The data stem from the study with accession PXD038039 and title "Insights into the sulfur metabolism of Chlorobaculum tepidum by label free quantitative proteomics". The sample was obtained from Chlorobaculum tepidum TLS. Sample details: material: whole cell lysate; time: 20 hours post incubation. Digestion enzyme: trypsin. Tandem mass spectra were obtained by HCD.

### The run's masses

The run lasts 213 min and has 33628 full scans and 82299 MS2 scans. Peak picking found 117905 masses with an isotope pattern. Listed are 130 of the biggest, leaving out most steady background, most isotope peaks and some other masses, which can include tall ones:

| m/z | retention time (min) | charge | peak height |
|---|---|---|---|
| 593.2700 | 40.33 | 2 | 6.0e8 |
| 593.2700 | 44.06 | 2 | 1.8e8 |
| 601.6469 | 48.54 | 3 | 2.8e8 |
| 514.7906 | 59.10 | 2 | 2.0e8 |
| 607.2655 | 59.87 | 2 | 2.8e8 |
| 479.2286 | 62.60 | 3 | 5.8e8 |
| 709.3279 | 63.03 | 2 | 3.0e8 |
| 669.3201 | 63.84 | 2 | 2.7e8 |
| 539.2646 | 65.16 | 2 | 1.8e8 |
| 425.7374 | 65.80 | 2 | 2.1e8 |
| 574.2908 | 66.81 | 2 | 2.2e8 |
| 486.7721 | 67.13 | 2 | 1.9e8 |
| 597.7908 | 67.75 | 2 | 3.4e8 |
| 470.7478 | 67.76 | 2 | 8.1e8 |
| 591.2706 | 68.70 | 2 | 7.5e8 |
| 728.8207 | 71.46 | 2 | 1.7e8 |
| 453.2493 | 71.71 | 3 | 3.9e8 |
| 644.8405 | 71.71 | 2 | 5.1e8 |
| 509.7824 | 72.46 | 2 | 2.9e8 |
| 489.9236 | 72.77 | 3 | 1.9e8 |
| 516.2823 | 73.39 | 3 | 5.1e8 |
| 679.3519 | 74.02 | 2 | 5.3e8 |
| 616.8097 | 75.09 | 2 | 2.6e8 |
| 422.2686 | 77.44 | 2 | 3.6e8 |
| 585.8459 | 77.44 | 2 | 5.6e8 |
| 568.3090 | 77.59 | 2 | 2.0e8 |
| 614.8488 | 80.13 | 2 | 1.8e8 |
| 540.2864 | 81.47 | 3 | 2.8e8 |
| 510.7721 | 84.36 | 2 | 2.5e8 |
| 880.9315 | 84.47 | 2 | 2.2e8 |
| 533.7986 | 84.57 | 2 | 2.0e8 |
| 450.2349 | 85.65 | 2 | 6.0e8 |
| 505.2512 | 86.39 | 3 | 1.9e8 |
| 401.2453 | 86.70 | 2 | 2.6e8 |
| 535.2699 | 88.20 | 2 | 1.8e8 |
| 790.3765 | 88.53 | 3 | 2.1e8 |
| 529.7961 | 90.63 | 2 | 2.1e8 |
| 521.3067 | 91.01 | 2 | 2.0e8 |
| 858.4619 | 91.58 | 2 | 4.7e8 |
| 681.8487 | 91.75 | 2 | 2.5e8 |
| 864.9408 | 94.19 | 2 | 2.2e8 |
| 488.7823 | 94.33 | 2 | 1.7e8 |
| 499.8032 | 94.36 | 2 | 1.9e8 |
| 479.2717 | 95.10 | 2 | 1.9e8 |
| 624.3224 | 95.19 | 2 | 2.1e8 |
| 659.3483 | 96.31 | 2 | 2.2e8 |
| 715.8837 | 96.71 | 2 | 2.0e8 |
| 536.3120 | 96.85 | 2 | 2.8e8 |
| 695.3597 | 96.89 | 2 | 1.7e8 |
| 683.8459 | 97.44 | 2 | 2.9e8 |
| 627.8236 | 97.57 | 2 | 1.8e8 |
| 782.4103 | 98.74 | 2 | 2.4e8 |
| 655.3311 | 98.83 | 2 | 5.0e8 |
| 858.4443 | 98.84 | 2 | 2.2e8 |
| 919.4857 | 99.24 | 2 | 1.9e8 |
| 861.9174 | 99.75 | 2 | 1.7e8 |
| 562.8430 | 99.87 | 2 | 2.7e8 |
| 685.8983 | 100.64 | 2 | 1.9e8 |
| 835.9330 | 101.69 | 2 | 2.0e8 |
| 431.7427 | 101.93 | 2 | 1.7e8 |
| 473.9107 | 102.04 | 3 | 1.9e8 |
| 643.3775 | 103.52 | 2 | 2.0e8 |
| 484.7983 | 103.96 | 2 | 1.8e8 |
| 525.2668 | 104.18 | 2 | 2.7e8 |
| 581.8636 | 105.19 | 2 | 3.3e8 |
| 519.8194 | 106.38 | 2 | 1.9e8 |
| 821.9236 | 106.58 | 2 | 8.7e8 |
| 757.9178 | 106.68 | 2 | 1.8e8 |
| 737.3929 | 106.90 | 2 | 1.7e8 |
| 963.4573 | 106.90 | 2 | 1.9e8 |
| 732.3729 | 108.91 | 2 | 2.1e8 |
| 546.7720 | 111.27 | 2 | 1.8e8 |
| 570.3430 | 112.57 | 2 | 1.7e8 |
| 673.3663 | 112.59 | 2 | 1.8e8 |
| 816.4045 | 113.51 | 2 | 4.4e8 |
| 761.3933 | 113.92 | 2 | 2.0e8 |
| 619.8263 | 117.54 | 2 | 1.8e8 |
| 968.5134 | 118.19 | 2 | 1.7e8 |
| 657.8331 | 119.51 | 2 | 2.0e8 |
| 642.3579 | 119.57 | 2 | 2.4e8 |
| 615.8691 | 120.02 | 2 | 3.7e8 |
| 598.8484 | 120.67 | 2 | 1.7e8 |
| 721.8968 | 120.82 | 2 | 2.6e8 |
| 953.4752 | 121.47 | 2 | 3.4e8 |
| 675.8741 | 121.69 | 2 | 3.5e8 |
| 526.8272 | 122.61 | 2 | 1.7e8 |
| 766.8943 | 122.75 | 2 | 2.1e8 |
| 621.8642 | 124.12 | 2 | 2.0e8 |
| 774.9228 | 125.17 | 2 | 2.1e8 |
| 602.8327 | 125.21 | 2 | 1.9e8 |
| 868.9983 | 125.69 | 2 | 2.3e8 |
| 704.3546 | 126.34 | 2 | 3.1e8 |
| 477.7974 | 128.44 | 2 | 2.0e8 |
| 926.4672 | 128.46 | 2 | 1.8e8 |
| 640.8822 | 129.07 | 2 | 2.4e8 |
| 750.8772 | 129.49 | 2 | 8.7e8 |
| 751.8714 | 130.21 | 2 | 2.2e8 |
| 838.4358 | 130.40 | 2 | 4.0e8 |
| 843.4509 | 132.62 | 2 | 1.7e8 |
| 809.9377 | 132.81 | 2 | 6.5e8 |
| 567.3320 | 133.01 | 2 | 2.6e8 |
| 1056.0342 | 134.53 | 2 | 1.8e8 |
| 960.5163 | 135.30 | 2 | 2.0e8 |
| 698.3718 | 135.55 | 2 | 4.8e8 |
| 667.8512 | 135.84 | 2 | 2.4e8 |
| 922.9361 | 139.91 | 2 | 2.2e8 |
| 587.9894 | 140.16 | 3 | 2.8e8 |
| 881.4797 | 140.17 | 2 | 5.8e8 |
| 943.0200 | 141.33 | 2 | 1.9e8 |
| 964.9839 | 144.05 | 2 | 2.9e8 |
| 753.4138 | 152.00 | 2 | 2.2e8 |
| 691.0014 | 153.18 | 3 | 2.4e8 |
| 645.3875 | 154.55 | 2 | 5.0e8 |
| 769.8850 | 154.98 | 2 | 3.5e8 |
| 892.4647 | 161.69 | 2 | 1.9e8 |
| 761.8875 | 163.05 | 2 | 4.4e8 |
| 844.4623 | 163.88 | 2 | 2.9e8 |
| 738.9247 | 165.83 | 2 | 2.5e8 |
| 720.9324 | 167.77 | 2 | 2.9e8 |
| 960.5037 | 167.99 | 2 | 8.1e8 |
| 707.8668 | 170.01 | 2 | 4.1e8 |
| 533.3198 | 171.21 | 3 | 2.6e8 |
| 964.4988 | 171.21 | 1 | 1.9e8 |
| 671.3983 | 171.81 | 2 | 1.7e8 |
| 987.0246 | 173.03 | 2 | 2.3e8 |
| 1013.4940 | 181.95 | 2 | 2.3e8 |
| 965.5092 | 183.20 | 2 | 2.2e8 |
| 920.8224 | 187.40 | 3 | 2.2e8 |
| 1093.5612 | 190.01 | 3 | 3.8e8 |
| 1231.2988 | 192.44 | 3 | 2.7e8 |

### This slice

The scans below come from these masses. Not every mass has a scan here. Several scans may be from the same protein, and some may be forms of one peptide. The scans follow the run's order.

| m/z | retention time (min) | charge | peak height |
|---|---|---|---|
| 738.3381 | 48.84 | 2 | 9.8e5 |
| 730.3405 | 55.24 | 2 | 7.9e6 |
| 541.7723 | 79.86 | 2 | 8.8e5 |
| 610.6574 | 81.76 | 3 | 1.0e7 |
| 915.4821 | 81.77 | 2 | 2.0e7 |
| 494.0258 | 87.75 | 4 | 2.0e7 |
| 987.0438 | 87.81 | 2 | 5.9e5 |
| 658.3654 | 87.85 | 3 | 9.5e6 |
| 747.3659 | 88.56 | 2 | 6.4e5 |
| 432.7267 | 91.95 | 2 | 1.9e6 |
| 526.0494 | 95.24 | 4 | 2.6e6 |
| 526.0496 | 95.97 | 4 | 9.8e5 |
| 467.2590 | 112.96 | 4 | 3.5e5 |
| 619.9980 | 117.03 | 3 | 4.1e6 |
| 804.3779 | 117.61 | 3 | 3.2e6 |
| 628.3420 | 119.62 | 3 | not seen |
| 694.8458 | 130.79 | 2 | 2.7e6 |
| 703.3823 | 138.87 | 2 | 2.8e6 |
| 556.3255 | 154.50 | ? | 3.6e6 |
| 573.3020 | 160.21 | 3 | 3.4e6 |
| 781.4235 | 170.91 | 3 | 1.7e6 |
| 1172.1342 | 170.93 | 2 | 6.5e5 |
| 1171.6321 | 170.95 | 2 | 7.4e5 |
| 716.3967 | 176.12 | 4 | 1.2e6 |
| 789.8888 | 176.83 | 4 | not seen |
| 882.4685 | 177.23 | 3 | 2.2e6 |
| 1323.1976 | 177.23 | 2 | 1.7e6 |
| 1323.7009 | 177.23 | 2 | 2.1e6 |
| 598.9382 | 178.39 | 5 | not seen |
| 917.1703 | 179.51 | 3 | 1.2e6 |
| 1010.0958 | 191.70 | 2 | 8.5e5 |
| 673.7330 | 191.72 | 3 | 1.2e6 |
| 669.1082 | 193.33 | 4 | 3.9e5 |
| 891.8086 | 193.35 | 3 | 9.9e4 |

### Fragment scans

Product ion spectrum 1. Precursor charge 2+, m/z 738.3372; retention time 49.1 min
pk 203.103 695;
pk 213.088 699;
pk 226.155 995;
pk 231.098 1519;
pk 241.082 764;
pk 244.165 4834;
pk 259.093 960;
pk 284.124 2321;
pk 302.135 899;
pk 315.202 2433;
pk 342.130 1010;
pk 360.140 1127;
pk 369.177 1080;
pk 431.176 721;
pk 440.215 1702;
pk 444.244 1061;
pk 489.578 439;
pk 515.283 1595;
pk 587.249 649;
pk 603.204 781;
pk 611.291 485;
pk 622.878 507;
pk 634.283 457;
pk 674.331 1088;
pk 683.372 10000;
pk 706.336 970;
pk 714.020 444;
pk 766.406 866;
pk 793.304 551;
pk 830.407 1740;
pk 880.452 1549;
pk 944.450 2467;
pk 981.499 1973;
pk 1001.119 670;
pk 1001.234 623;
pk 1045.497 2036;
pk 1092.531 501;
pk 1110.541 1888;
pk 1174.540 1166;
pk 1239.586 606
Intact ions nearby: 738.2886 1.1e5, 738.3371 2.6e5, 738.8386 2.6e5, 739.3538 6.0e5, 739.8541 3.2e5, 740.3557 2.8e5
Fragment annotation:
244.165: y2 +PK
315.202: y3 +A
444.244: y4 +E
515.283: y5 +A
683.372: y7 +PA
830.407: y8 +M[Oxidation]
944.450: y9 +N
1045.497: y10 +T
1174.540: y11 +E
302.135: b3 +ATE
431.176: b4 +E
793.304: b7 +TNM[Oxidation]
226.155: y2-18
766.406: y8-64
880.452: y9-64
981.499: y10-64
1110.541: y11-64
1239.586: y12-64
284.124: b3-18
706.336: precursor-64^2+
203.103: internal TE-28
213.088: internal TE-18
231.098: internal TE
241.082: internal EE-18
259.093: internal EE
342.130: internal TEE-18
360.140: internal TEE
369.177: internal PAAE
440.215: internal PAAEA
Putative peptide: ATEETNM[Oxidation]PAAEAPK
Est. probability: 0.99
Protein: Chlorosome envelope protein H (csmH, H2VFJ1)

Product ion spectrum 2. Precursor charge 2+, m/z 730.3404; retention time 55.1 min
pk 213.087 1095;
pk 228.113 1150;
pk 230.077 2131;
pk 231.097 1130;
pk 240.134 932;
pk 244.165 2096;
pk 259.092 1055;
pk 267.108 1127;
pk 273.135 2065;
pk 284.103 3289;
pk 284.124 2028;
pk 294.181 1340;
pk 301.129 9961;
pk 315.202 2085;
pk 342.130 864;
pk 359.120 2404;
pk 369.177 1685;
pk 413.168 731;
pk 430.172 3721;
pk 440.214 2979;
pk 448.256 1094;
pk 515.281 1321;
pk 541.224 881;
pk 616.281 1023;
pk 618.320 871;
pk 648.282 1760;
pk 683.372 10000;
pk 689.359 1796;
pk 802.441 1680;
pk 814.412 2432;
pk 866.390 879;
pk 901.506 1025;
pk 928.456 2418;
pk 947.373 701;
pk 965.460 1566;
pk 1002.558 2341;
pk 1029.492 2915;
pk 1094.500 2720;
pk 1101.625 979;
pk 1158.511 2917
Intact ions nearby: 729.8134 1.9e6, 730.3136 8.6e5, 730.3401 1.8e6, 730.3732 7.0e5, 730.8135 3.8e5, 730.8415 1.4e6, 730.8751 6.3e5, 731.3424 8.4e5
Against scan 1, this peptide measures about 15.99 Da lighter. Recurring here: scan 1's y2, y3, y5 and y7. Moved by the same mass: scan 1's y8 to 814.412, y9 to 928.456.
Fragment annotation:
244.165: y2 +PK
315.202: y3 +A
515.281: y5 +AE
683.372: y7 +PA
814.412: y8 +M
928.456: y9 +N
284.124: b3-18
413.168: b4-18
240.134: internal PAA
369.177: internal PAAE
440.214: internal PAAEA
Putative peptide: ATEETNMPAAEAPK
Est. probability: 0.99
Protein: Chlorosome envelope protein H (csmH, H2VFJ1)

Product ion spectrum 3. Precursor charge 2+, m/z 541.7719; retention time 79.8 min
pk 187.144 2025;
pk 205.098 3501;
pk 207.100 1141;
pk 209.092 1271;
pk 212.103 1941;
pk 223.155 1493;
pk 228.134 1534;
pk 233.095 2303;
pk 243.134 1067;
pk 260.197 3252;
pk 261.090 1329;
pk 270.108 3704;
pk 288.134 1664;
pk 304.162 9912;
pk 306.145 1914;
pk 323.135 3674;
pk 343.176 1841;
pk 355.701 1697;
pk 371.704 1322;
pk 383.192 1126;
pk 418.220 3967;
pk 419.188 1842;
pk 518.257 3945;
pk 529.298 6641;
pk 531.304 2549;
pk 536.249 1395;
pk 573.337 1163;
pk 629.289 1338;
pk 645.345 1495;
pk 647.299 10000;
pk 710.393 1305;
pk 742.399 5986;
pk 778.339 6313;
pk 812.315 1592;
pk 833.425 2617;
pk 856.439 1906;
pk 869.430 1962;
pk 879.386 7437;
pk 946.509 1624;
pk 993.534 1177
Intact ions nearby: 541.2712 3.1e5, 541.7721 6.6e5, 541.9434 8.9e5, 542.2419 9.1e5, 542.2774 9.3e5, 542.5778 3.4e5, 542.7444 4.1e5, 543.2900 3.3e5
Fragment annotation:
418.220: y3 +GWR
531.304: y4 +L
645.345: y5 +N
742.399: y6 +P
371.704: y6^2+
856.439: y7 +N
209.092: b2-18
323.135: b3-18
Putative peptide: EPNPNLGWR
Est. probability: 0.99
Protein: Phosphoenolpyruvate-protein phosphotransferase (ptsI, Q8KFW6)
Likely also present: GFTMEVDER (2+), giving b2 205.098, y2 304.162, b3 306.145, y3 419.188, y4 518.257, y5 647.299, y6 778.339, y7 879.386

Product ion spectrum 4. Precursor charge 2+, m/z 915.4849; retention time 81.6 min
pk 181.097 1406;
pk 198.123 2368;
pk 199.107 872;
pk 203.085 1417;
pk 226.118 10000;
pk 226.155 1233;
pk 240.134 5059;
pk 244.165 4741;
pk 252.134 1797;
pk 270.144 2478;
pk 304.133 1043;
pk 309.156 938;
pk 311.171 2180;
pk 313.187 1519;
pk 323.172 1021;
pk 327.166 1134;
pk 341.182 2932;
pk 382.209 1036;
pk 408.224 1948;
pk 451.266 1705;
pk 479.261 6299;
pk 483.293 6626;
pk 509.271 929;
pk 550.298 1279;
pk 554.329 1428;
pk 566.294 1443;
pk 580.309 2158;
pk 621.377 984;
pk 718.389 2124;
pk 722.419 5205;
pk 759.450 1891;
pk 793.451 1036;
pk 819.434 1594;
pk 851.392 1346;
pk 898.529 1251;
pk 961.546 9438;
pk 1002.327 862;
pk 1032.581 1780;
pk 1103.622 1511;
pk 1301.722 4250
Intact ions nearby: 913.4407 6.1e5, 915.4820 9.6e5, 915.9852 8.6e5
Fragment annotation:
244.165: y2 +PK
483.293: y5 +PAA
554.329: y6 +A
722.419: y8 +PA
793.451: y9 +A
961.546: y11 +PA
1032.581: y12 +A
1103.622: y13 +A
1301.722: y15 +PT
203.085: b2 +AM
304.133: b3 +T
226.155: y2-18
240.134: internal AAP
252.134: internal PTA-18
270.144: internal PTA
309.156: internal TPQ-18
311.171: internal AAPA
323.172: internal PQP
327.166: internal TPQ
341.182: internal PTAA
408.224: internal PAAPA
479.261: internal PAAPAA
509.271: internal PTAAPA
566.294: internal PQPTAA
Putative peptide: AMTPQPTAAPAAPAAPAAPK
Est. probability: 0.99
Protein: Chlorosome envelope protein H (csmH, H2VFJ1)

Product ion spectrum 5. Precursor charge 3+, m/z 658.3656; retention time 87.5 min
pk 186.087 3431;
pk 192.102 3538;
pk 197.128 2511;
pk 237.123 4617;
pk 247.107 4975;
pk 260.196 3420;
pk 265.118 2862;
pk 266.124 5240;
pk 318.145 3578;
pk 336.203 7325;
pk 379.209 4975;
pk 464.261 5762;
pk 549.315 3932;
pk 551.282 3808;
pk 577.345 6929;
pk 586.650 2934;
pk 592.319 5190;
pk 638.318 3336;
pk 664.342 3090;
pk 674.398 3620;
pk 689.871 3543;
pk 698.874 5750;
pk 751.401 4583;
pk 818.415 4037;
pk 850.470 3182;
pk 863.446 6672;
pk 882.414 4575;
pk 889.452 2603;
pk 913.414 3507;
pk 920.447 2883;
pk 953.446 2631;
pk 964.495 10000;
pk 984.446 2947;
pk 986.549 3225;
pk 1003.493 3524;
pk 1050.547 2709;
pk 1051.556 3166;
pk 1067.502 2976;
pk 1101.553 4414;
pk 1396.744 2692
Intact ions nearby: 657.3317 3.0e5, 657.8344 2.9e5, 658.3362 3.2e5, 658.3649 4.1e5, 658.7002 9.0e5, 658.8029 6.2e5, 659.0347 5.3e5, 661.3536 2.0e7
Fragment annotation:
260.196: y2 +LK
863.446: y9
964.495: y10 +T
1101.553: y11 +H
551.282: y11^2+
1396.744: y14 +PVV
698.874: y14^2+
592.319: y17^3+ +HQI
336.203: b3 +VVH
464.261: b4 +Q
577.345: b5 +I
674.398: b6 +P
689.871: y14-18^2+
379.209: internal HQI
Putative peptide: VVHQIPVVHTSESGAATLK
Est. probability: 0.90
Protein: Chlorosome envelope protein H (csmH, H2VFJ1)
Likely also present: YTAEVLSSM[Oxidation]GLK (2+), giving b2 265.118, y6 638.318, y7 751.401, y8 850.470, y10 1050.547

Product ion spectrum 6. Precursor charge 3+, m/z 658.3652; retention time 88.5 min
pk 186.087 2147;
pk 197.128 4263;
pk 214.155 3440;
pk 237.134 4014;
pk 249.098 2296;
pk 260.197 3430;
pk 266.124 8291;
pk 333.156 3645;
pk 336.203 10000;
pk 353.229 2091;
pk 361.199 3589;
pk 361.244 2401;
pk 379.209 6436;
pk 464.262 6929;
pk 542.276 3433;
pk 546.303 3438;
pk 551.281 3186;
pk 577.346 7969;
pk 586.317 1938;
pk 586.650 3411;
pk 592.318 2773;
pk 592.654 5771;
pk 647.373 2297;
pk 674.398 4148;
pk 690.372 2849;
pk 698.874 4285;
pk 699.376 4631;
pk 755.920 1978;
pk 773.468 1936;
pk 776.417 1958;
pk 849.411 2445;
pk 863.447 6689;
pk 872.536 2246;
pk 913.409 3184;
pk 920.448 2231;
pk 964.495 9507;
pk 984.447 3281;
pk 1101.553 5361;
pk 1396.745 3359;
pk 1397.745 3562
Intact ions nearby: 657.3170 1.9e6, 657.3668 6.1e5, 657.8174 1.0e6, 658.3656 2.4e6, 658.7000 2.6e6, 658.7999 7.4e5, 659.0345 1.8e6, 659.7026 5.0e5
Same precursor as scan 5. The peaks in common include that scan's y2, y9, y10, y11, y11^2+, y14, y14^2+ and y17^3+.
Fragment annotation:
260.197: y2 +LK
361.244: y3 +T
647.373: y7
776.417: y8 +E
863.447: y9 +S
964.495: y10 +T
1101.553: y11 +H
551.281: y11^2+
1396.745: y14 +PVV
698.874: y14^2+
592.318: y17^3+ +HQI
336.203: b3 +VVH
464.262: b4 +Q
577.346: b5 +I
674.398: b6 +P
773.468: b7 +V
872.536: b8 +V
542.276: y11-18^2+
197.128: internal PV
237.134: internal VH
266.124: internal HQ
379.209: internal HQI
592.654: y17^3+ M+1
699.376: y14^2+ M+1
1397.745: y14 M+1
Putative peptide: VVHQIPVVHTSESGAATLK
Est. probability: 0.99
Protein: Chlorosome envelope protein H (csmH, H2VFJ1)

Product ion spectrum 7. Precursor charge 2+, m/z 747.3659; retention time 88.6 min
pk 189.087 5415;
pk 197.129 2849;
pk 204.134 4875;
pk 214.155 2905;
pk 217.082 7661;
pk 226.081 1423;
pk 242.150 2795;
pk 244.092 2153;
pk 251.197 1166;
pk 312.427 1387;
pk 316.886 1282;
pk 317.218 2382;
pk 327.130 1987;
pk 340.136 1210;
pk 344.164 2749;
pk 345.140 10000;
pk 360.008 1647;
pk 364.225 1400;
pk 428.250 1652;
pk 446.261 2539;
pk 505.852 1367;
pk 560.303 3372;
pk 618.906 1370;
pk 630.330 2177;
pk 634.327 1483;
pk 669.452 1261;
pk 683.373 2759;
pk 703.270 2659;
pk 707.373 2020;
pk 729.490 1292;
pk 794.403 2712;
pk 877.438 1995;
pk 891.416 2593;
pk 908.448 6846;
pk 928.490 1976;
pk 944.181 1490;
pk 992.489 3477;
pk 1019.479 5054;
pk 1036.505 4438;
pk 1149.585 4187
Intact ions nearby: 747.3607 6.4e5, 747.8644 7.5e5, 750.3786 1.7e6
Fragment annotation:
204.134: y2 +GK
317.218: y3 +L
446.261: y4 +E
560.303: y5 +N
707.373: y6 +F
794.403: y7 +S
908.448: y8 +N
1036.505: y9 +Q
1149.585: y10 +I
217.082: b2 +SE
345.140: b3 +Q
428.250: y4-18
891.416: y8-17
1019.479: y9-17
327.130: b3-18
189.087: a2
214.155: internal QI-28
226.081: internal NE-18
242.150: internal QI
244.092: internal NE
Putative peptide: SEQIQNSFNELGK
Est. probability: 0.99
Protein: Chlorosome envelope protein H (csmH, H2VFJ1)

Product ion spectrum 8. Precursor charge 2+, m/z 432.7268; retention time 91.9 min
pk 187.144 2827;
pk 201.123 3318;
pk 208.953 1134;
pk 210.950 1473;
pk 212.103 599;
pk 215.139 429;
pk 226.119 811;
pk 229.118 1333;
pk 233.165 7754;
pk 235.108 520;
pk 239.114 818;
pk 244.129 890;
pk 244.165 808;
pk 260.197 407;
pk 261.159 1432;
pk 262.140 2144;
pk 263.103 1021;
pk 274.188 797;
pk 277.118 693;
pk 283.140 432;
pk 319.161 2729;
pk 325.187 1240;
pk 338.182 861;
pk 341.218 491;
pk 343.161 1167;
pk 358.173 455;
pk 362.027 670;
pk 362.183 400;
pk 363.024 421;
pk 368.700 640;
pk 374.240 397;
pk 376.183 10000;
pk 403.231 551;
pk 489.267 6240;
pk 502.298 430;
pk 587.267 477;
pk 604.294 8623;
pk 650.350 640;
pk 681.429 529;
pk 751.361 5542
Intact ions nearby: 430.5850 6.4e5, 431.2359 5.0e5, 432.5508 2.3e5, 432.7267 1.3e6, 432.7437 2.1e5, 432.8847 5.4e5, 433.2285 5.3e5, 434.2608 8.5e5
Fragment annotation:
262.140: y2 +DK
319.161: y3 +G
604.294: y6 +DIG
751.361: y7 +F
261.159: b2 +LF
376.183: b3 +D
489.267: b4 +I
244.129: y2-18
587.267: y6-17
358.173: b3-18
233.165: a2
201.123: internal DI-28
229.118: internal DI
235.108: internal FD-28
263.103: internal FD
343.161: internal DIGG
Putative peptide: LFDIGGDK
Est. probability: 0.99
Protein: Phosphoenolpyruvate-protein phosphotransferase (ptsI, Q8KFW6)

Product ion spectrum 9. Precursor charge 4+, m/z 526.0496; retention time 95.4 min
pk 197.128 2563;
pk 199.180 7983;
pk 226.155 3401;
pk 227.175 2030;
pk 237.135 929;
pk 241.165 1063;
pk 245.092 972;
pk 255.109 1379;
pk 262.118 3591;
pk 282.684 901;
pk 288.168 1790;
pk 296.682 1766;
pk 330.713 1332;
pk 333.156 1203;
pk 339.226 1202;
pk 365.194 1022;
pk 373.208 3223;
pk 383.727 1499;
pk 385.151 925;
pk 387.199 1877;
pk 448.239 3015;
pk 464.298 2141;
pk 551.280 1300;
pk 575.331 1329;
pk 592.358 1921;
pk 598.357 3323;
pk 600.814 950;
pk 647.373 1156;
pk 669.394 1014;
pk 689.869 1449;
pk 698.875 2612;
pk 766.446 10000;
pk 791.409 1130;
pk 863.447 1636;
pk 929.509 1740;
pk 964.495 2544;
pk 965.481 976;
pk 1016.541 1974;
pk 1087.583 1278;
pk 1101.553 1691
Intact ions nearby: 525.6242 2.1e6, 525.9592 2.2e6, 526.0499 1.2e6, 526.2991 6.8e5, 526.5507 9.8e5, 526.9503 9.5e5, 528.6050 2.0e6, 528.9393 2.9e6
Relative to scan 5, the neutral mass is about 128.09 Da heavier. The peaks in common include scan 5's y9, y10, y11, y11^2+ and y14^2+. Shifted by that mass: scan 5's b3 to 464.298 (b4 here), b4 to 592.358 (b5 here).
Fragment annotation:
647.373: y7
863.447: y9 +SE
964.495: y10 +T
1101.553: y11 +H
551.280: y11^2+
600.814: y12^2+ +V
698.875: y14^2+ +PV
464.298: b4
592.358: b5 +Q
296.682: b5^2+
689.869: y14-18^2+
575.331: b5-17
288.168: b5-17^2+
365.194: internal VHQ
Putative peptide: KVVHQIPVVHTSESGAATLK
Est. probability: 0.90
Protein: Chlorosome envelope protein H (csmH, H2VFJ1)
Likely also present: IIFNASYPAPKPEK (3+), giving b2 227.175, y3 373.208, y5 598.357, y6 669.394, y7 766.446, y8 929.509, y9 1016.541, y10 1087.583

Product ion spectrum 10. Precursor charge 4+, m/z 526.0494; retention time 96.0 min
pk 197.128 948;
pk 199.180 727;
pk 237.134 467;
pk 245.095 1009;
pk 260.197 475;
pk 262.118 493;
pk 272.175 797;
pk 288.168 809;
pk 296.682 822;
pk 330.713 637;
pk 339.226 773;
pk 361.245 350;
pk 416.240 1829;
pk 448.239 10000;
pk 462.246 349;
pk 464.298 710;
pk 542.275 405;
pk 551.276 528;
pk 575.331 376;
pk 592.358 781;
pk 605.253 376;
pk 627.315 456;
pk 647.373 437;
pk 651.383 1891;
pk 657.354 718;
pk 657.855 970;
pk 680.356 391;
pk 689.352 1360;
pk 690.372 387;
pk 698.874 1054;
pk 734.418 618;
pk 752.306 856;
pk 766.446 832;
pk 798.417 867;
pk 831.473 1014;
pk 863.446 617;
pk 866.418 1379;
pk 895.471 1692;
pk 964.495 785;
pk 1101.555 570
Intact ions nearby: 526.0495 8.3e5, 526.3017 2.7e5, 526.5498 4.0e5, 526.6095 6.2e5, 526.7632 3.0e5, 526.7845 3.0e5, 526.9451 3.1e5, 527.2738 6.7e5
Same precursor as scan 9. The peaks in common include scan 9's b5, b5^2+, y7, y9, y10, y11, y11^2+ and y14^2+.
Fragment annotation:
260.197: y2 +LK
361.245: y3 +T
647.373: y7
863.446: y9 +SE
964.495: y10 +T
1101.555: y11 +H
551.276: y11^2+
698.874: y14^2+ +PVV
464.298: b4
592.358: b5 +Q
296.682: b5^2+
542.275: y11-18^2+
575.331: b5-17
288.168: b5-17^2+
Putative peptide: KVVHQIPVVHTSESGAATLK
Est. probability: 0.90
Protein: Chlorosome envelope protein H (csmH, H2VFJ1)

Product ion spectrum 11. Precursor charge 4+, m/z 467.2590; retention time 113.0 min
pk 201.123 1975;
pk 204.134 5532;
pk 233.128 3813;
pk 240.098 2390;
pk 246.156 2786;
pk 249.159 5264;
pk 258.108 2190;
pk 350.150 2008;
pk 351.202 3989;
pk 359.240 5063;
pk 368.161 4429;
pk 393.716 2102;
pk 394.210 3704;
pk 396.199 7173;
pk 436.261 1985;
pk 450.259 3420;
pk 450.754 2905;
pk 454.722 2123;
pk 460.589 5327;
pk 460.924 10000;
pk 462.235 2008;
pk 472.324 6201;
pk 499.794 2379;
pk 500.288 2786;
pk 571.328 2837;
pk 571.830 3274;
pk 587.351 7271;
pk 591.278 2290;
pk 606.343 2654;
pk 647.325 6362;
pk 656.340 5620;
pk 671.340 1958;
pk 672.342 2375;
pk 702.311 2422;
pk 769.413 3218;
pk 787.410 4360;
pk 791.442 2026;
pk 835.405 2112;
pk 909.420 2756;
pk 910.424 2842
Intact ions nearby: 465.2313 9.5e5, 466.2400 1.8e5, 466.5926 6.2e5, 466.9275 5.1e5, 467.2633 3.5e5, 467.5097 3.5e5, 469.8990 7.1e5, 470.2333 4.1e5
Fragment annotation:
204.134: y2 +GK
351.202: y3 +F
258.108: b2 +QE
462.235: y4-18
591.278: y5-17
240.098: b2-18
787.410: b7-17
393.716: b7-18^2+
394.210: b7-17^2+
450.259: b8-18^2+
450.754: b8-17^2+
499.794: b9-18^2+
500.288: b9-17^2+
Putative peptide: QELKPAHIVIEQEFGK
Est. probability: 0.60
Runners-up: something unlisted (prob. 0.40)
Protein: Phosphoenolpyruvate-protein phosphotransferase (ptsI, Q8KFW6), if the peptide is right
Likely also present: QQRPPGFDLLAR (3+), giving y2 246.156, y3 359.240, y4 472.324, y5 587.351, y7 791.442

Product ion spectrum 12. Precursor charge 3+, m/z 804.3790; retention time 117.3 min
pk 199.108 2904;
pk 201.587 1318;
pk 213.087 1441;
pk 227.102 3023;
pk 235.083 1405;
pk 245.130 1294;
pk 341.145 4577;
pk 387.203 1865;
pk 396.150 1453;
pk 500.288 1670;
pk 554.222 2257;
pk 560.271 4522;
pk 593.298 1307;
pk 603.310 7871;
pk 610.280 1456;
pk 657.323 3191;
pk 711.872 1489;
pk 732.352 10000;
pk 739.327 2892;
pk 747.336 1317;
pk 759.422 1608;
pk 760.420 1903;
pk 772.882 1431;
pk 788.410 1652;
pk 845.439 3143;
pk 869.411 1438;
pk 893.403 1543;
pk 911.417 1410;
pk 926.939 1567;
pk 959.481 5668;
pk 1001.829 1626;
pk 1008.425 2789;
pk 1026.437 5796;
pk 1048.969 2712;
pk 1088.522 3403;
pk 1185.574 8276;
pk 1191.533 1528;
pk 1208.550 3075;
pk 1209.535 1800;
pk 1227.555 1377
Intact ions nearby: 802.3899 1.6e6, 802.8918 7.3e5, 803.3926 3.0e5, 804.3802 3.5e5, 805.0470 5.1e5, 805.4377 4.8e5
Fragment annotation:
603.310: y5
732.352: y6 +E
845.439: y7 +I
959.481: y8 +N
1088.522: y9 +E
1185.574: y10 +P
610.280: b5
739.327: b6 +E
911.417: b8 +TA
1026.437: b9 +D
213.087: b2-18
893.403: b8-18
1008.425: b9-18
1208.550: b11-18
199.108: internal PE-28
227.102: internal PE
341.145: internal PEN
396.150: internal EHE
Putative peptide: ETIEHETADLSPENIEGEIER
Est. probability: 0.99
Protein: Phosphoenolpyruvate-protein phosphotransferase (ptsI, Q8KFW6)

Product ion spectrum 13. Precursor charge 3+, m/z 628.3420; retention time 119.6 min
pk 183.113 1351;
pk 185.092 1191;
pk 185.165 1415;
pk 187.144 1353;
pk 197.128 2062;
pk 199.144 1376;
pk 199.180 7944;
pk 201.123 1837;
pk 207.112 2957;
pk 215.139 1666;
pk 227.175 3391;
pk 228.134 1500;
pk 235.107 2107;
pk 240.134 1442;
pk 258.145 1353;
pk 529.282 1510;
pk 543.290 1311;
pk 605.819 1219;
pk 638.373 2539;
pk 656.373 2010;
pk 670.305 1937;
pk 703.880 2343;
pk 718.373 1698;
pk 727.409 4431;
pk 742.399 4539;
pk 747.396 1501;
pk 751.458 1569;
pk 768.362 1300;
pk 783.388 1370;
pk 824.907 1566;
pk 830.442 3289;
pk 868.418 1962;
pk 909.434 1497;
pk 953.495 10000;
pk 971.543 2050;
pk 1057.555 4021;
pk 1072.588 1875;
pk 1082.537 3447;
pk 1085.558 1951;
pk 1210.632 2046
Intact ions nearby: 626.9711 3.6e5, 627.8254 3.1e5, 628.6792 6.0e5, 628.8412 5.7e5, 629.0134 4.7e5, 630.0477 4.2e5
Fragment annotation:
742.399: y6
953.495: y8 +PN
1082.537: y9 +E
1210.632: y10 +K
605.819: y10^2+
703.880: y12^2+ +PV
747.396: y13^2+ +S
227.175: b2 +LI
199.180: a2
Putative peptide: LIYSPVKEPNPNLGWR
Est. probability: 0.90
Protein: Phosphoenolpyruvate-protein phosphotransferase (ptsI, Q8KFW6)

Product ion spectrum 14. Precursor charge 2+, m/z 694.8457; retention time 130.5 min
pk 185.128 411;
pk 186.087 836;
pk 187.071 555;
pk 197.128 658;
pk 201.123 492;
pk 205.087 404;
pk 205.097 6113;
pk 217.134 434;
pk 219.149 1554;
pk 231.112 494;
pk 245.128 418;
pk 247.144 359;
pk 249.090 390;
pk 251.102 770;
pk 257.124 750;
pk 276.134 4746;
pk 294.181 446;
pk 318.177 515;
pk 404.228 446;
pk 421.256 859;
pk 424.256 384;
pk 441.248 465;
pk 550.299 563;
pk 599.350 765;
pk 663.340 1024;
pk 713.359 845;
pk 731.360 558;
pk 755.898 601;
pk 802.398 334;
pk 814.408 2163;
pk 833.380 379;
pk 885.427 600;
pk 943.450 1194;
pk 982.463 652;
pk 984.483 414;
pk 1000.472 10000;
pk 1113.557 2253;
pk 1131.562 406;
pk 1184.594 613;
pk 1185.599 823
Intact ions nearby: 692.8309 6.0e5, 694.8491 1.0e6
Fragment annotation:
421.256: y3 +FVR
550.299: y4 +E
713.359: y5 +Y
814.408: y6 +T
943.450: y7 +E
1000.472: y8 +G
1113.557: y9 +I
1184.594: y10 +A
205.097: b2 +GF
276.134: b3 +A
404.228: y3-17
982.463: y8-18
185.128: internal AI
187.071: internal GE
219.149: internal FV-28
247.144: internal FV
1185.599: y10 M+1
Putative peptide: GFAIGETYEFVR
Est. probability: 0.99
Protein: Phosphoenolpyruvate-protein phosphotransferase (ptsI, Q8KFW6)

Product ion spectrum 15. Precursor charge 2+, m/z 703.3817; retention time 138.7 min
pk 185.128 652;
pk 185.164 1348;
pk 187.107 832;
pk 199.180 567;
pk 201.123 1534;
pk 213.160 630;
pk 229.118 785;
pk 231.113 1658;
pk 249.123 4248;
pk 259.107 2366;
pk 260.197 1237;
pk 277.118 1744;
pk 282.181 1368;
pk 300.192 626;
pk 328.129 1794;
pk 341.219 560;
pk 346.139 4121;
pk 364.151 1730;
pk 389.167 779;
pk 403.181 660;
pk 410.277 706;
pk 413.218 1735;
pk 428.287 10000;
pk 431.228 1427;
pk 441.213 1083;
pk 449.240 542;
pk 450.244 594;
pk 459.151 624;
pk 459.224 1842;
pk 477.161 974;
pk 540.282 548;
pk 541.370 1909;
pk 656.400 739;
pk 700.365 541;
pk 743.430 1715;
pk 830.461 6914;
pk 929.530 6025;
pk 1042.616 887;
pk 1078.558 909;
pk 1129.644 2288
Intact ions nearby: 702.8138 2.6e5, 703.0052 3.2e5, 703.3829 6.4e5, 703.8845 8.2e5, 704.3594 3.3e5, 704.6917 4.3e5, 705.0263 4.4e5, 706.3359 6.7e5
Fragment annotation:
260.197: y2 +LK
428.287: y4 +PA
541.370: y5 +I
656.400: y6 +D
743.430: y7 +S
830.461: y8 +S
929.530: y9 +V
1042.616: y10 +I
1129.644: y11 +S
277.118: b2 +EF
364.151: b3 +S
410.277: y4-18
259.107: b2-18
346.139: b3-18
459.224: b4-18
249.123: a2
185.128: internal AL
185.164: internal IV-28
187.107: internal VS
201.123: internal SI
213.160: internal IV
229.118: internal DI
282.181: internal IPA
300.192: internal SIV
389.167: internal VSSD
403.181: internal SSDI
Putative peptide: EFSIVSSDIPALK
Est. probability: 0.99
Protein: Phosphoenolpyruvate-protein phosphotransferase (ptsI, Q8KFW6)

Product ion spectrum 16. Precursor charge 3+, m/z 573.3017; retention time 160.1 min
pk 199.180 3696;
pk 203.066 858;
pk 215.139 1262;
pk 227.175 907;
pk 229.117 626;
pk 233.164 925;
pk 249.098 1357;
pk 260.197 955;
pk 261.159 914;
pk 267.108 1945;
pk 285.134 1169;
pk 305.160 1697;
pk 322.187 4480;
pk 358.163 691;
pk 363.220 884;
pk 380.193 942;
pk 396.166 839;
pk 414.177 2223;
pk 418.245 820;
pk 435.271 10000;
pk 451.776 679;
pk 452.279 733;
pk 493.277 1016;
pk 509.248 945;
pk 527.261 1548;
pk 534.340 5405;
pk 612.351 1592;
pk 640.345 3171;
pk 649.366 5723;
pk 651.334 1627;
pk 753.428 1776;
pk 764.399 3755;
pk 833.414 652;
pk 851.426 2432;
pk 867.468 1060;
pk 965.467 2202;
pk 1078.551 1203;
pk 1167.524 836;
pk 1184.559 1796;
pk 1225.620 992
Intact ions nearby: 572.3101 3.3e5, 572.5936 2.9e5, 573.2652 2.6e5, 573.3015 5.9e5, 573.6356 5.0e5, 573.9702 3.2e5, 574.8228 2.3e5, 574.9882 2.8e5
Fragment annotation:
322.187: y2 +FR
435.271: y3 +I
534.340: y4 +V
649.366: y5 +D
764.399: y6 +D
851.426: y7 +S
965.467: y8 +N
1078.551: y9 +L
1225.620: y10 +F
227.175: b2 +LL
493.277: b4 +EH
640.345: b5 +F
753.428: b6 +L
867.468: b7 +N
1184.559: b10 +SDD
305.160: y2-17
418.245: y3-17
833.414: y7-18
1167.524: b10-17
199.180: a2
612.351: a5
203.066: internal SD
233.164: internal FL-28
249.098: internal EH-18
261.159: internal FL
267.108: internal EH
285.134: internal HF
380.193: internal LEH
396.166: internal EHF-18
414.177: internal EHF
527.261: internal LEHF
Putative peptide: LLEHFLNSDDVIFR
Est. probability: 0.99
Protein: Phosphoenolpyruvate-protein phosphotransferase (ptsI, Q8KFW6)

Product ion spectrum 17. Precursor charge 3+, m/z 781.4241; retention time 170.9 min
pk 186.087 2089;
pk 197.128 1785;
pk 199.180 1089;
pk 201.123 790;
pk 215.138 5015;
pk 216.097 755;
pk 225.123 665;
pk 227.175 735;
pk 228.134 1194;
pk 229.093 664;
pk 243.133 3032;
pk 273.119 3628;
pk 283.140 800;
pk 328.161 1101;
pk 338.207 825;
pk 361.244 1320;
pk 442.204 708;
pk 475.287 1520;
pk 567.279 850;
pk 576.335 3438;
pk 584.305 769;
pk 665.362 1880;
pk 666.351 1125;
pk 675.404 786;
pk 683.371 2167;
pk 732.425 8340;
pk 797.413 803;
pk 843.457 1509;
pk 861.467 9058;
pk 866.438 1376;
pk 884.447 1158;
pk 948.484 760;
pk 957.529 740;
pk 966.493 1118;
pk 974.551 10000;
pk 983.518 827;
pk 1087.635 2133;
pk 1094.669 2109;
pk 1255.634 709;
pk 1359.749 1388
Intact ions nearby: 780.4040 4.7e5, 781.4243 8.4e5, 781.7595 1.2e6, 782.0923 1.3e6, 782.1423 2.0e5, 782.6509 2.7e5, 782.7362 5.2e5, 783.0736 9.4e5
Fragment annotation:
361.244: y3 +TLK
475.287: y4 +N
576.335: y5 +T
675.404: y6 +V
338.207: y6^2+
732.425: y7 +G
861.467: y8 +E
974.551: y9 +I
1087.635: y10 +I
1359.749: y13 +SGQ
243.133: b2 +EI
584.305: b5 +INN
683.371: b6 +V
797.413: b7 +N
884.447: b8 +S
983.518: b9 +V
1255.634: b12 +SGQ
843.457: y8-18
957.529: y9-17
225.123: b2-18
567.279: b5-17
665.362: b6-18
666.351: b6-17
866.438: b8-18
966.493: b9-17
215.138: a2
186.087: internal GQ
199.180: internal II-28
201.123: internal VT
216.097: internal TN
227.175: internal II
228.134: internal IN
229.093: internal NN
273.119: internal SGQ
328.161: internal NNV
442.204: internal NNVN
Putative peptide: EIINNVNSVSGQIIEGVTNTLK
Est. probability: 0.99
Protein: Chlorosome envelope protein H (csmH, H2VFJ1)

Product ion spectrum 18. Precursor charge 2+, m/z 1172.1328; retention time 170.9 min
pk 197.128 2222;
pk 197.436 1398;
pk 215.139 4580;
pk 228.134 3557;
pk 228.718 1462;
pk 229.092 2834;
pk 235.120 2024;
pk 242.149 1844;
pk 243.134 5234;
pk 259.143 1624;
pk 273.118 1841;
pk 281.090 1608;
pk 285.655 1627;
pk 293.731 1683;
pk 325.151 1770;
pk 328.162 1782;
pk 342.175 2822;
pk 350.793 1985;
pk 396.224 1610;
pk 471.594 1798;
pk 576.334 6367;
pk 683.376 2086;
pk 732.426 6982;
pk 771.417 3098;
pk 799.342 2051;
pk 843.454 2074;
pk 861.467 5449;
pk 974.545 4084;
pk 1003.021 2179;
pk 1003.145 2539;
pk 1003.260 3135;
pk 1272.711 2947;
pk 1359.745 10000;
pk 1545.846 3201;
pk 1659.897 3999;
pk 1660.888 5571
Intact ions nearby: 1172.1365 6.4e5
Fragment annotation:
576.334: y5
732.426: y7 +GV
861.467: y8 +E
974.545: y9 +I
1272.711: y12 +GQI
1359.745: y13 +S
1545.846: y15 +SV
1659.897: y16 +N
243.134: b2 +EI
683.376: b6
843.454: y8-18
215.139: a2
228.134: internal IN
229.092: internal NN
242.149: internal QI
273.118: internal SGQ
328.162: internal NNV
342.175: internal INN
1660.888: y16 M+1
Putative peptide: EIINNVNSVSGQIIEGVTNTLK with an M+1 precursor
Est. probability: 0.90
Protein: Chlorosome envelope protein H (csmH, H2VFJ1)

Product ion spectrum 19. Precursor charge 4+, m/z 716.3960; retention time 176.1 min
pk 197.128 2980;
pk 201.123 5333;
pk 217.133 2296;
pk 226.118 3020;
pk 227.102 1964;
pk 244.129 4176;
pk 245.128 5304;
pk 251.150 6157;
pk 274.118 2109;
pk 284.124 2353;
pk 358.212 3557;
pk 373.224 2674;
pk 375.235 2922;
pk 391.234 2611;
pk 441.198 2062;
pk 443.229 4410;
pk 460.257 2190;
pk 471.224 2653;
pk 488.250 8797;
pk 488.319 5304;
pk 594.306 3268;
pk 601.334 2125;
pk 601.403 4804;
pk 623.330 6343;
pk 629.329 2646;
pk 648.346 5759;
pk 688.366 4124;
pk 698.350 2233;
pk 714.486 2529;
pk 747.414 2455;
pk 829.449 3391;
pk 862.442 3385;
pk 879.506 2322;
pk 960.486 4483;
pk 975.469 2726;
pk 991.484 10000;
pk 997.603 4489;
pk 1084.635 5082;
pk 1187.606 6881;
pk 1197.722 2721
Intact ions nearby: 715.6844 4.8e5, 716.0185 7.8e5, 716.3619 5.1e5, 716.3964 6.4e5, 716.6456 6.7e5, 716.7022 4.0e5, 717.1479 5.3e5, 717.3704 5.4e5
Fragment annotation:
375.235: y3 +LSR
488.319: y4 +L
601.403: y5 +I
714.486: y6 +I
997.603: y9 +PAD
1084.635: y10 +S
1197.722: y11 +L
747.414: y21^3+
251.150: b2 +LH
623.330: b5 +SWV
358.212: y3-17
975.469: b9-18
197.128: internal VP
201.123: internal SI
227.102: internal PE
274.118: internal SW
284.124: internal PEG
Putative peptide: LHSWVPEGSIVVSHHLSPADIILLSR
Est. probability: 0.90
Protein: Phosphoenolpyruvate-protein phosphotransferase (ptsI, Q8KFW6)

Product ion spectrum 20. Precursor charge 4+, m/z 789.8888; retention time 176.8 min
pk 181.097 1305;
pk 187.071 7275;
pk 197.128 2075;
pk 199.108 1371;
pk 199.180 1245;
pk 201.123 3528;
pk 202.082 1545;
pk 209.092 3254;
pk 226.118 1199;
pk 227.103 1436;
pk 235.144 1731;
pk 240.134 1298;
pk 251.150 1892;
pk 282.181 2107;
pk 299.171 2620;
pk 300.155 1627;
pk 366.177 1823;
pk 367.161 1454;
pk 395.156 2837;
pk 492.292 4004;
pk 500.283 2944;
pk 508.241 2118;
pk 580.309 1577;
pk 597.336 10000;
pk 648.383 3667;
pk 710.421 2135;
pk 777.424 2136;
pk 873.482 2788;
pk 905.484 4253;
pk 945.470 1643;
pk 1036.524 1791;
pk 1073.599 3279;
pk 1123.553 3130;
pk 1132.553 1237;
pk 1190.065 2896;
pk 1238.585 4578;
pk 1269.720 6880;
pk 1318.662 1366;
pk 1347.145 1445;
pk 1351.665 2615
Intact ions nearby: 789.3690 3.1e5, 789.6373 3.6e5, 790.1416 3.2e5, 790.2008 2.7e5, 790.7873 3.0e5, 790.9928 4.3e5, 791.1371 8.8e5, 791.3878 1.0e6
Fragment annotation:
492.292: y4
648.383: y6 +GV
905.484: y9 +GAE
1036.524: y10 +M
1123.553: y11 +S
1238.585: y12 +D
1351.665: y13 +L
1132.553: y20^2+
1347.145: y24^2+
201.123: b2 +IS
1190.065: b21^2+
282.181: b3-18
366.177: internal HLD
Putative peptide: ISVYSNIDFKEEIEHLDSMGAEGVGLFR with an M+1 precursor
Est. probability: 0.90
Protein: Phosphoenolpyruvate-protein phosphotransferase (ptsI, Q8KFW6)

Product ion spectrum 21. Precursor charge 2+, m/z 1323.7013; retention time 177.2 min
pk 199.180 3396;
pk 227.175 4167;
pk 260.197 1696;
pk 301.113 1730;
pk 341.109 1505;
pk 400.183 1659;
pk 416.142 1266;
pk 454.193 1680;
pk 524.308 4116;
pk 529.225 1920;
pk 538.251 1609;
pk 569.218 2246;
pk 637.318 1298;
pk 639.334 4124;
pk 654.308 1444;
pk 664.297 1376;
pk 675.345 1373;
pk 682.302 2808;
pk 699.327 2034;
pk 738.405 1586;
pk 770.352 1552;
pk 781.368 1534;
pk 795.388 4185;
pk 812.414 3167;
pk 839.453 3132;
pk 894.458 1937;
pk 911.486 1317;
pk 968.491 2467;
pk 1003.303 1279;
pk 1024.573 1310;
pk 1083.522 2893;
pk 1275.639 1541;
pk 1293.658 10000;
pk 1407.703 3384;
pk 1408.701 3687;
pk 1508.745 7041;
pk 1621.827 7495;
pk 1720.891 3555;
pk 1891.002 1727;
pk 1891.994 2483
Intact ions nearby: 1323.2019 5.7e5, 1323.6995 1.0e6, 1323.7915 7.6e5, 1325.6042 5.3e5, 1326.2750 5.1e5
Fragment annotation:
260.197: y2 +LK
524.308: y4 +TY
639.334: y5 +D
738.405: y6 +V
839.453: y7 +T
968.491: y8 +E
1083.522: y9 +D
1293.658: y11 +PL
1407.703: y12 +N
1508.745: y13 +T
1621.827: y14 +I
1720.891: y15 +V
1891.002: y17 +GL
227.175: b2 +II
812.414: b8
1024.573: b10 +LV
1275.639: y11-18
795.388: b8-17
199.180: a2
301.113: internal GNE
400.183: internal LDGN
416.142: internal DGNE
1408.701: y12 M+1
1891.994: y17 M+1
Putative peptide: IILDGNEGLVITNPLDETVDTYLK with an M+1 precursor
Est. probability: 0.99
Protein: Phosphoenolpyruvate-protein phosphotransferase (ptsI, Q8KFW6)

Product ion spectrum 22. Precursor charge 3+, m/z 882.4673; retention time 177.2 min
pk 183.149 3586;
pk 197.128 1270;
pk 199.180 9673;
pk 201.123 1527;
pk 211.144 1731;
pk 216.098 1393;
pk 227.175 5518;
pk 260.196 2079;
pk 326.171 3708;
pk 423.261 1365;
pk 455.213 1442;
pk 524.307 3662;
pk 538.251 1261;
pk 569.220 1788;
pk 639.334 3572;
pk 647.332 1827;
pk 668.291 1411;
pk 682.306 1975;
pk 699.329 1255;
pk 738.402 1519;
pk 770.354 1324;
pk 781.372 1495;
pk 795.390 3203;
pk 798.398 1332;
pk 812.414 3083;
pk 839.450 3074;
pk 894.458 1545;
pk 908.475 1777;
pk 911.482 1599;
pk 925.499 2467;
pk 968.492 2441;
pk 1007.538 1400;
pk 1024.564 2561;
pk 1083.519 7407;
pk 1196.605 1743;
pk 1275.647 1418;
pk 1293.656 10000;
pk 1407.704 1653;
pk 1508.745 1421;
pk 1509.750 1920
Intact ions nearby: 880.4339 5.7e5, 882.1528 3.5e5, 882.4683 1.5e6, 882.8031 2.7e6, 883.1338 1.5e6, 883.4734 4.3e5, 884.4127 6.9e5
Fragment annotation:
260.196: y2 +LK
423.261: y3 +Y
524.307: y4 +T
639.334: y5 +D
738.402: y6 +V
839.450: y7 +T
968.492: y8 +E
1083.519: y9 +D
1196.605: y10 +L
1293.656: y11 +P
647.332: y11^2+
1407.704: y12 +N
1508.745: y13 +T
227.175: b2 +II
812.414: b8
925.499: b9 +L
1024.564: b10 +V
1275.647: y11-18
795.390: b8-17
908.475: b9-17
1007.538: b10-17
199.180: a2
183.149: internal PL-28
201.123: internal TV
211.144: internal PL
216.098: internal TN
326.171: internal PLD
455.213: internal PLDE
1509.750: y13 M+1
Putative peptide: IILDGNEGLVITNPLDETVDTYLK
Est. probability: 0.99
Protein: Phosphoenolpyruvate-protein phosphotransferase (ptsI, Q8KFW6)

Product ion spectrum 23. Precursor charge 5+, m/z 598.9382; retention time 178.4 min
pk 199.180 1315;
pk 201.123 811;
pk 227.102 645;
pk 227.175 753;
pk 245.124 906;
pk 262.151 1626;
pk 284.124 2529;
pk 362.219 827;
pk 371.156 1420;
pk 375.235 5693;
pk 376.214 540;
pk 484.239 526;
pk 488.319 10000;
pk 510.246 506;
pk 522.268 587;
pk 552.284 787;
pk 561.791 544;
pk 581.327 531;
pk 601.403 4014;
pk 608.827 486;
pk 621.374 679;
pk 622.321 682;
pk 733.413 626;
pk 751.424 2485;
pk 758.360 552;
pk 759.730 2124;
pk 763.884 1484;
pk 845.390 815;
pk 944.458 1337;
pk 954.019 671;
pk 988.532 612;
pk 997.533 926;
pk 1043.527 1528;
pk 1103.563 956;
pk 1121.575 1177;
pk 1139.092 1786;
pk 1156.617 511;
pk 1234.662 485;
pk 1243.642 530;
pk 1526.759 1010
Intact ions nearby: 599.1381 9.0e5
Relative to scan 19, the neutral mass is about 128.10 Da heavier. Shared peaks include that scan's y3, y4 and y5. Shifted by that mass: that scan's b5 to 751.424 (b6 here).
Fragment annotation:
262.151: y2 +SR
375.235: y3 +L
488.319: y4 +L
601.403: y5 +I
751.424: b6
376.214: b6^2+
1121.575: b10
1234.662: b11 +I
954.019: b17^2+
997.533: b18^2+ +S
1139.092: b21^2+ +PAD
759.730: b21^3+
245.124: y2-17
362.219: b3-17
733.413: b6-18
1103.563: b10-18
552.284: b10-18^2+
608.827: b11-18^2+
988.532: b18-18^2+
199.180: internal II-28
201.123: internal SI
227.102: internal PE
227.175: internal II
284.124: internal PEG
371.156: internal PEGS
484.239: internal PEGSI
510.246: internal HSWV
Putative peptide: KLHSWVPEGSIVVSHHLSPADIILLSR
Est. probability: 0.90
Protein: Phosphoenolpyruvate-protein phosphotransferase (ptsI, Q8KFW6)

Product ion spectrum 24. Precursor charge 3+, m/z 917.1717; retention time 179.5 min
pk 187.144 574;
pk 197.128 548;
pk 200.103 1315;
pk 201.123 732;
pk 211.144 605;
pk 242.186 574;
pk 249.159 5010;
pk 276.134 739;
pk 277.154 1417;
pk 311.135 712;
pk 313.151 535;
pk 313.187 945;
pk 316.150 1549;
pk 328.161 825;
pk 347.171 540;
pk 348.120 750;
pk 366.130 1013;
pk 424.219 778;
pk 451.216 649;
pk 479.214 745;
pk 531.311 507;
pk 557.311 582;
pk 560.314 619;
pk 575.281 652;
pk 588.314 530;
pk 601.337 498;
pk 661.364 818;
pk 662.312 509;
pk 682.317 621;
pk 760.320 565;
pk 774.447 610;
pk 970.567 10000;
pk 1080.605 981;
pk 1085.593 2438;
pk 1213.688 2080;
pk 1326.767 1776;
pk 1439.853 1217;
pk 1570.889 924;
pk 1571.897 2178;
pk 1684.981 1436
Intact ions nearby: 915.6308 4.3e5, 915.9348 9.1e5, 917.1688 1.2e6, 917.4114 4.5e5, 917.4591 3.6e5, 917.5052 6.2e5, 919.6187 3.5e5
Fragment annotation:
560.314: y5
661.364: y6 +T
774.447: y7 +L
970.567: y9 +PV
1085.593: y10 +D
1213.688: y11 +K
1326.767: y12 +L
1439.853: y13 +L
1570.889: y14 +M
277.154: b2 +LY
479.214: b4 +SD
249.159: a2
451.216: a4
197.128: internal PV
200.103: internal QA
242.186: internal LK
276.134: internal FQ
313.187: internal AQI
316.150: internal SDL
328.161: internal QAQ
347.171: internal FQA
348.120: internal YSD-18
366.130: internal YSD
Putative peptide: LYSDLFQAQIMLLKDPVLTGNITR
Est. probability: 0.90
Protein: Phosphoenolpyruvate-protein phosphotransferase (ptsI, Q8KFW6)

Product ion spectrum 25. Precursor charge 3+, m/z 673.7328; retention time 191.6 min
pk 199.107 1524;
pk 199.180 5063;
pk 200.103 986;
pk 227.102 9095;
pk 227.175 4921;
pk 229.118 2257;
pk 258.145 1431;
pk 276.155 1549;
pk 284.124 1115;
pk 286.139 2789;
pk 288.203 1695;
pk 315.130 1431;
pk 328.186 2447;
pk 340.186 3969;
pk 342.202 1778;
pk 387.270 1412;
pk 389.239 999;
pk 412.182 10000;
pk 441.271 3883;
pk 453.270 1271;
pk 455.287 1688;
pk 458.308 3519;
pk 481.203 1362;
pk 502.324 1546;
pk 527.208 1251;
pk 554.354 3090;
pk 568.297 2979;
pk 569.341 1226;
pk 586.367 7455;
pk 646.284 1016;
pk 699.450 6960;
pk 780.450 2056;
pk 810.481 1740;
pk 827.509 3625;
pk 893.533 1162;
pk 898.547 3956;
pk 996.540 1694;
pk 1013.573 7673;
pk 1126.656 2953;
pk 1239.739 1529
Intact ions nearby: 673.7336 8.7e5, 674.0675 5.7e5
Fragment annotation:
288.203: y2 +IR
387.270: y3 +V
458.308: y4 +A
586.367: y5 +Q
699.450: y6 +L
827.509: y7 +Q
898.547: y8 +A
1013.573: y9 +D
1126.656: y10 +L
1239.739: y11 +I
227.175: b2 +IL
455.287: b4 +ID
554.354: b5 +V
780.450: b7 +PE
893.533: b8 +I
569.341: y5-17
810.481: y7-17
996.540: y9-17
199.180: a2
199.107: internal PE-28
200.103: internal AQ
227.102: internal PE
229.118: internal ID
315.130: internal DAQ
328.186: internal IDV
340.186: internal PEI
342.202: internal LID
441.271: internal LIDV
453.270: internal PEIL
568.297: internal PEILD
Putative peptide: ILIDVPEILDAQLQAVIR
Est. probability: 0.99
Protein: Phosphoenolpyruvate-protein phosphotransferase (ptsI, Q8KFW6)

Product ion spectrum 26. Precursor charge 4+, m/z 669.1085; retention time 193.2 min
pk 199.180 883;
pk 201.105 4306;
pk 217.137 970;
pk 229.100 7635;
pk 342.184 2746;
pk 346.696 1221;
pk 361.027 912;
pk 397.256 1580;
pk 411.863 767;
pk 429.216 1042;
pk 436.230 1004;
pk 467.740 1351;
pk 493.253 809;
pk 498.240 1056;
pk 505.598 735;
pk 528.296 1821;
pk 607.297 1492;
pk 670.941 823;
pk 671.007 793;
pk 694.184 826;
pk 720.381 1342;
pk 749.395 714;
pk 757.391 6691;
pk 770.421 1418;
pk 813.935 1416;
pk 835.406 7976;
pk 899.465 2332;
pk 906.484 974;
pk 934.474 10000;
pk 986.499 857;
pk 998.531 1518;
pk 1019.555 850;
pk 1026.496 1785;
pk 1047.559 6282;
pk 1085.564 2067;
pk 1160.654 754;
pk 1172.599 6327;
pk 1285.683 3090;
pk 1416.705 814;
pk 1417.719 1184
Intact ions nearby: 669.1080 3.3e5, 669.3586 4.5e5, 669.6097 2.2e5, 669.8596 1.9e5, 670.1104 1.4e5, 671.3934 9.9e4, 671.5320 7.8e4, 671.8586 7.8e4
Fragment annotation:
397.256: y3 +HIK
528.296: y4 +M
770.421: y6 +EI
899.465: y7 +E
998.531: y8 +V
1085.564: y9 +S
1172.599: y10 +S
1285.683: y11 +I
757.391: y13^2+ +PM
813.935: y14^2+ +I
436.230: b4
493.253: b5 +G
607.297: b6 +N
720.381: b7 +I
835.406: b8 +D
934.474: b9 +V
467.740: b9^2+
1047.559: b10 +L
906.484: a9
201.105: internal PM-28
229.100: internal PM
342.184: internal IPM
429.216: internal PMIS
Putative peptide: ANIHGNIDVLIPMISSVEEIMHIK
Est. probability: 0.99
Protein: Phosphoenolpyruvate-protein phosphotransferase (ptsI, Q8KFW6)

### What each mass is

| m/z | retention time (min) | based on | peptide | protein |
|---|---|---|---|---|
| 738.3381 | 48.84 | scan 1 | ATEETNM[Oxidation]PAAEAPK | csmH |
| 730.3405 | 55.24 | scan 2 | ATEETNMPAAEAPK | csmH |
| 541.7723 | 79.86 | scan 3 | EPNPNLGWR | ptsI |
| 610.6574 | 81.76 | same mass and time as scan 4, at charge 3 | AMTPQPTAAPAAPAAPAAPK | csmH |
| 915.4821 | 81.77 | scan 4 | AMTPQPTAAPAAPAAPAAPK | csmH |
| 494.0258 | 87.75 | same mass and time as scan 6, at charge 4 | VVHQIPVVHTSESGAATLK | csmH |
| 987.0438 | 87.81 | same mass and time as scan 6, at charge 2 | VVHQIPVVHTSESGAATLK | csmH |
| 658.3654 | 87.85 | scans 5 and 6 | VVHQIPVVHTSESGAATLK | csmH |
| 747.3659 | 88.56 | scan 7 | SEQIQNSFNELGK | csmH |
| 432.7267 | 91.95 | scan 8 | LFDIGGDK | ptsI |
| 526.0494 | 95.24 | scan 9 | KVVHQIPVVHTSESGAATLK | csmH |
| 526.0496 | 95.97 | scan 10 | KVVHQIPVVHTSESGAATLK | csmH |
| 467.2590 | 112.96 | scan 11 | QELKPAHIVIEQEFGK (uncertain) | ptsI, if the peptide is right |
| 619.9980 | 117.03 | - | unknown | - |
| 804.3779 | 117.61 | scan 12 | ETIEHETADLSPENIEGEIER | ptsI |
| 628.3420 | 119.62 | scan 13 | LIYSPVKEPNPNLGWR | ptsI |
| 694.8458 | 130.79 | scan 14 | GFAIGETYEFVR | ptsI |
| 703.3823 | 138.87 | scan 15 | EFSIVSSDIPALK | ptsI |
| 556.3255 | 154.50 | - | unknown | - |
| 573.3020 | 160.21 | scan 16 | LLEHFLNSDDVIFR | ptsI |
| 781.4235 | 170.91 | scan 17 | EIINNVNSVSGQIIEGVTNTLK | csmH |
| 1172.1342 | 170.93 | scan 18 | EIINNVNSVSGQIIEGVTNTLK with an M+1 precursor | csmH |
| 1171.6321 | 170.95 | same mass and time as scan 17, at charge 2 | EIINNVNSVSGQIIEGVTNTLK | csmH |
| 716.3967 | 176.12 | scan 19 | LHSWVPEGSIVVSHHLSPADIILLSR | ptsI |
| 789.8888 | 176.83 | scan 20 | ISVYSNIDFKEEIEHLDSMGAEGVGLFR with an M+1 precursor | ptsI |
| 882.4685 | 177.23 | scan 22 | IILDGNEGLVITNPLDETVDTYLK | ptsI |
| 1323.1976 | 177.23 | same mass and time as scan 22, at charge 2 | IILDGNEGLVITNPLDETVDTYLK | ptsI |
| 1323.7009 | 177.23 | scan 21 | IILDGNEGLVITNPLDETVDTYLK with an M+1 precursor | ptsI |
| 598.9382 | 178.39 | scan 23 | KLHSWVPEGSIVVSHHLSPADIILLSR | ptsI |
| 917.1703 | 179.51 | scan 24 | LYSDLFQAQIMLLKDPVLTGNITR | ptsI |
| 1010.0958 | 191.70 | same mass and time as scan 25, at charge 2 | ILIDVPEILDAQLQAVIR | ptsI |
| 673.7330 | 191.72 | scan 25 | ILIDVPEILDAQLQAVIR | ptsI |
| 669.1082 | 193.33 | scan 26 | ANIHGNIDVLIPMISSVEEIMHIK | ptsI |
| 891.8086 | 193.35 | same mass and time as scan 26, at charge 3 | ANIHGNIDVLIPMISSVEEIMHIK | ptsI |

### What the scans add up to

- Scans 1, 2, 4, 5, 6, 7, 9, 10, 17 and 18: 6 peptides of Chlorosome envelope protein H (csmH, H2VFJ1). These scans cover residues 2-15, 77-111 and 167-206 of its 212 residues.
- Scans 3, 8, 12, 13, 14, 15, 16, 19, 20, 21, 22, 23, 24, 25 and 26: 14 peptides of Phosphoenolpyruvate-protein phosphotransferase (ptsI, Q8KFW6). These scans cover residues 41-73, 99-122, 142-155, 176-202, 247-270, 298-325, 362-385, 389-430 and 549-561 of its 599 residues. Scan 11 may belong here too.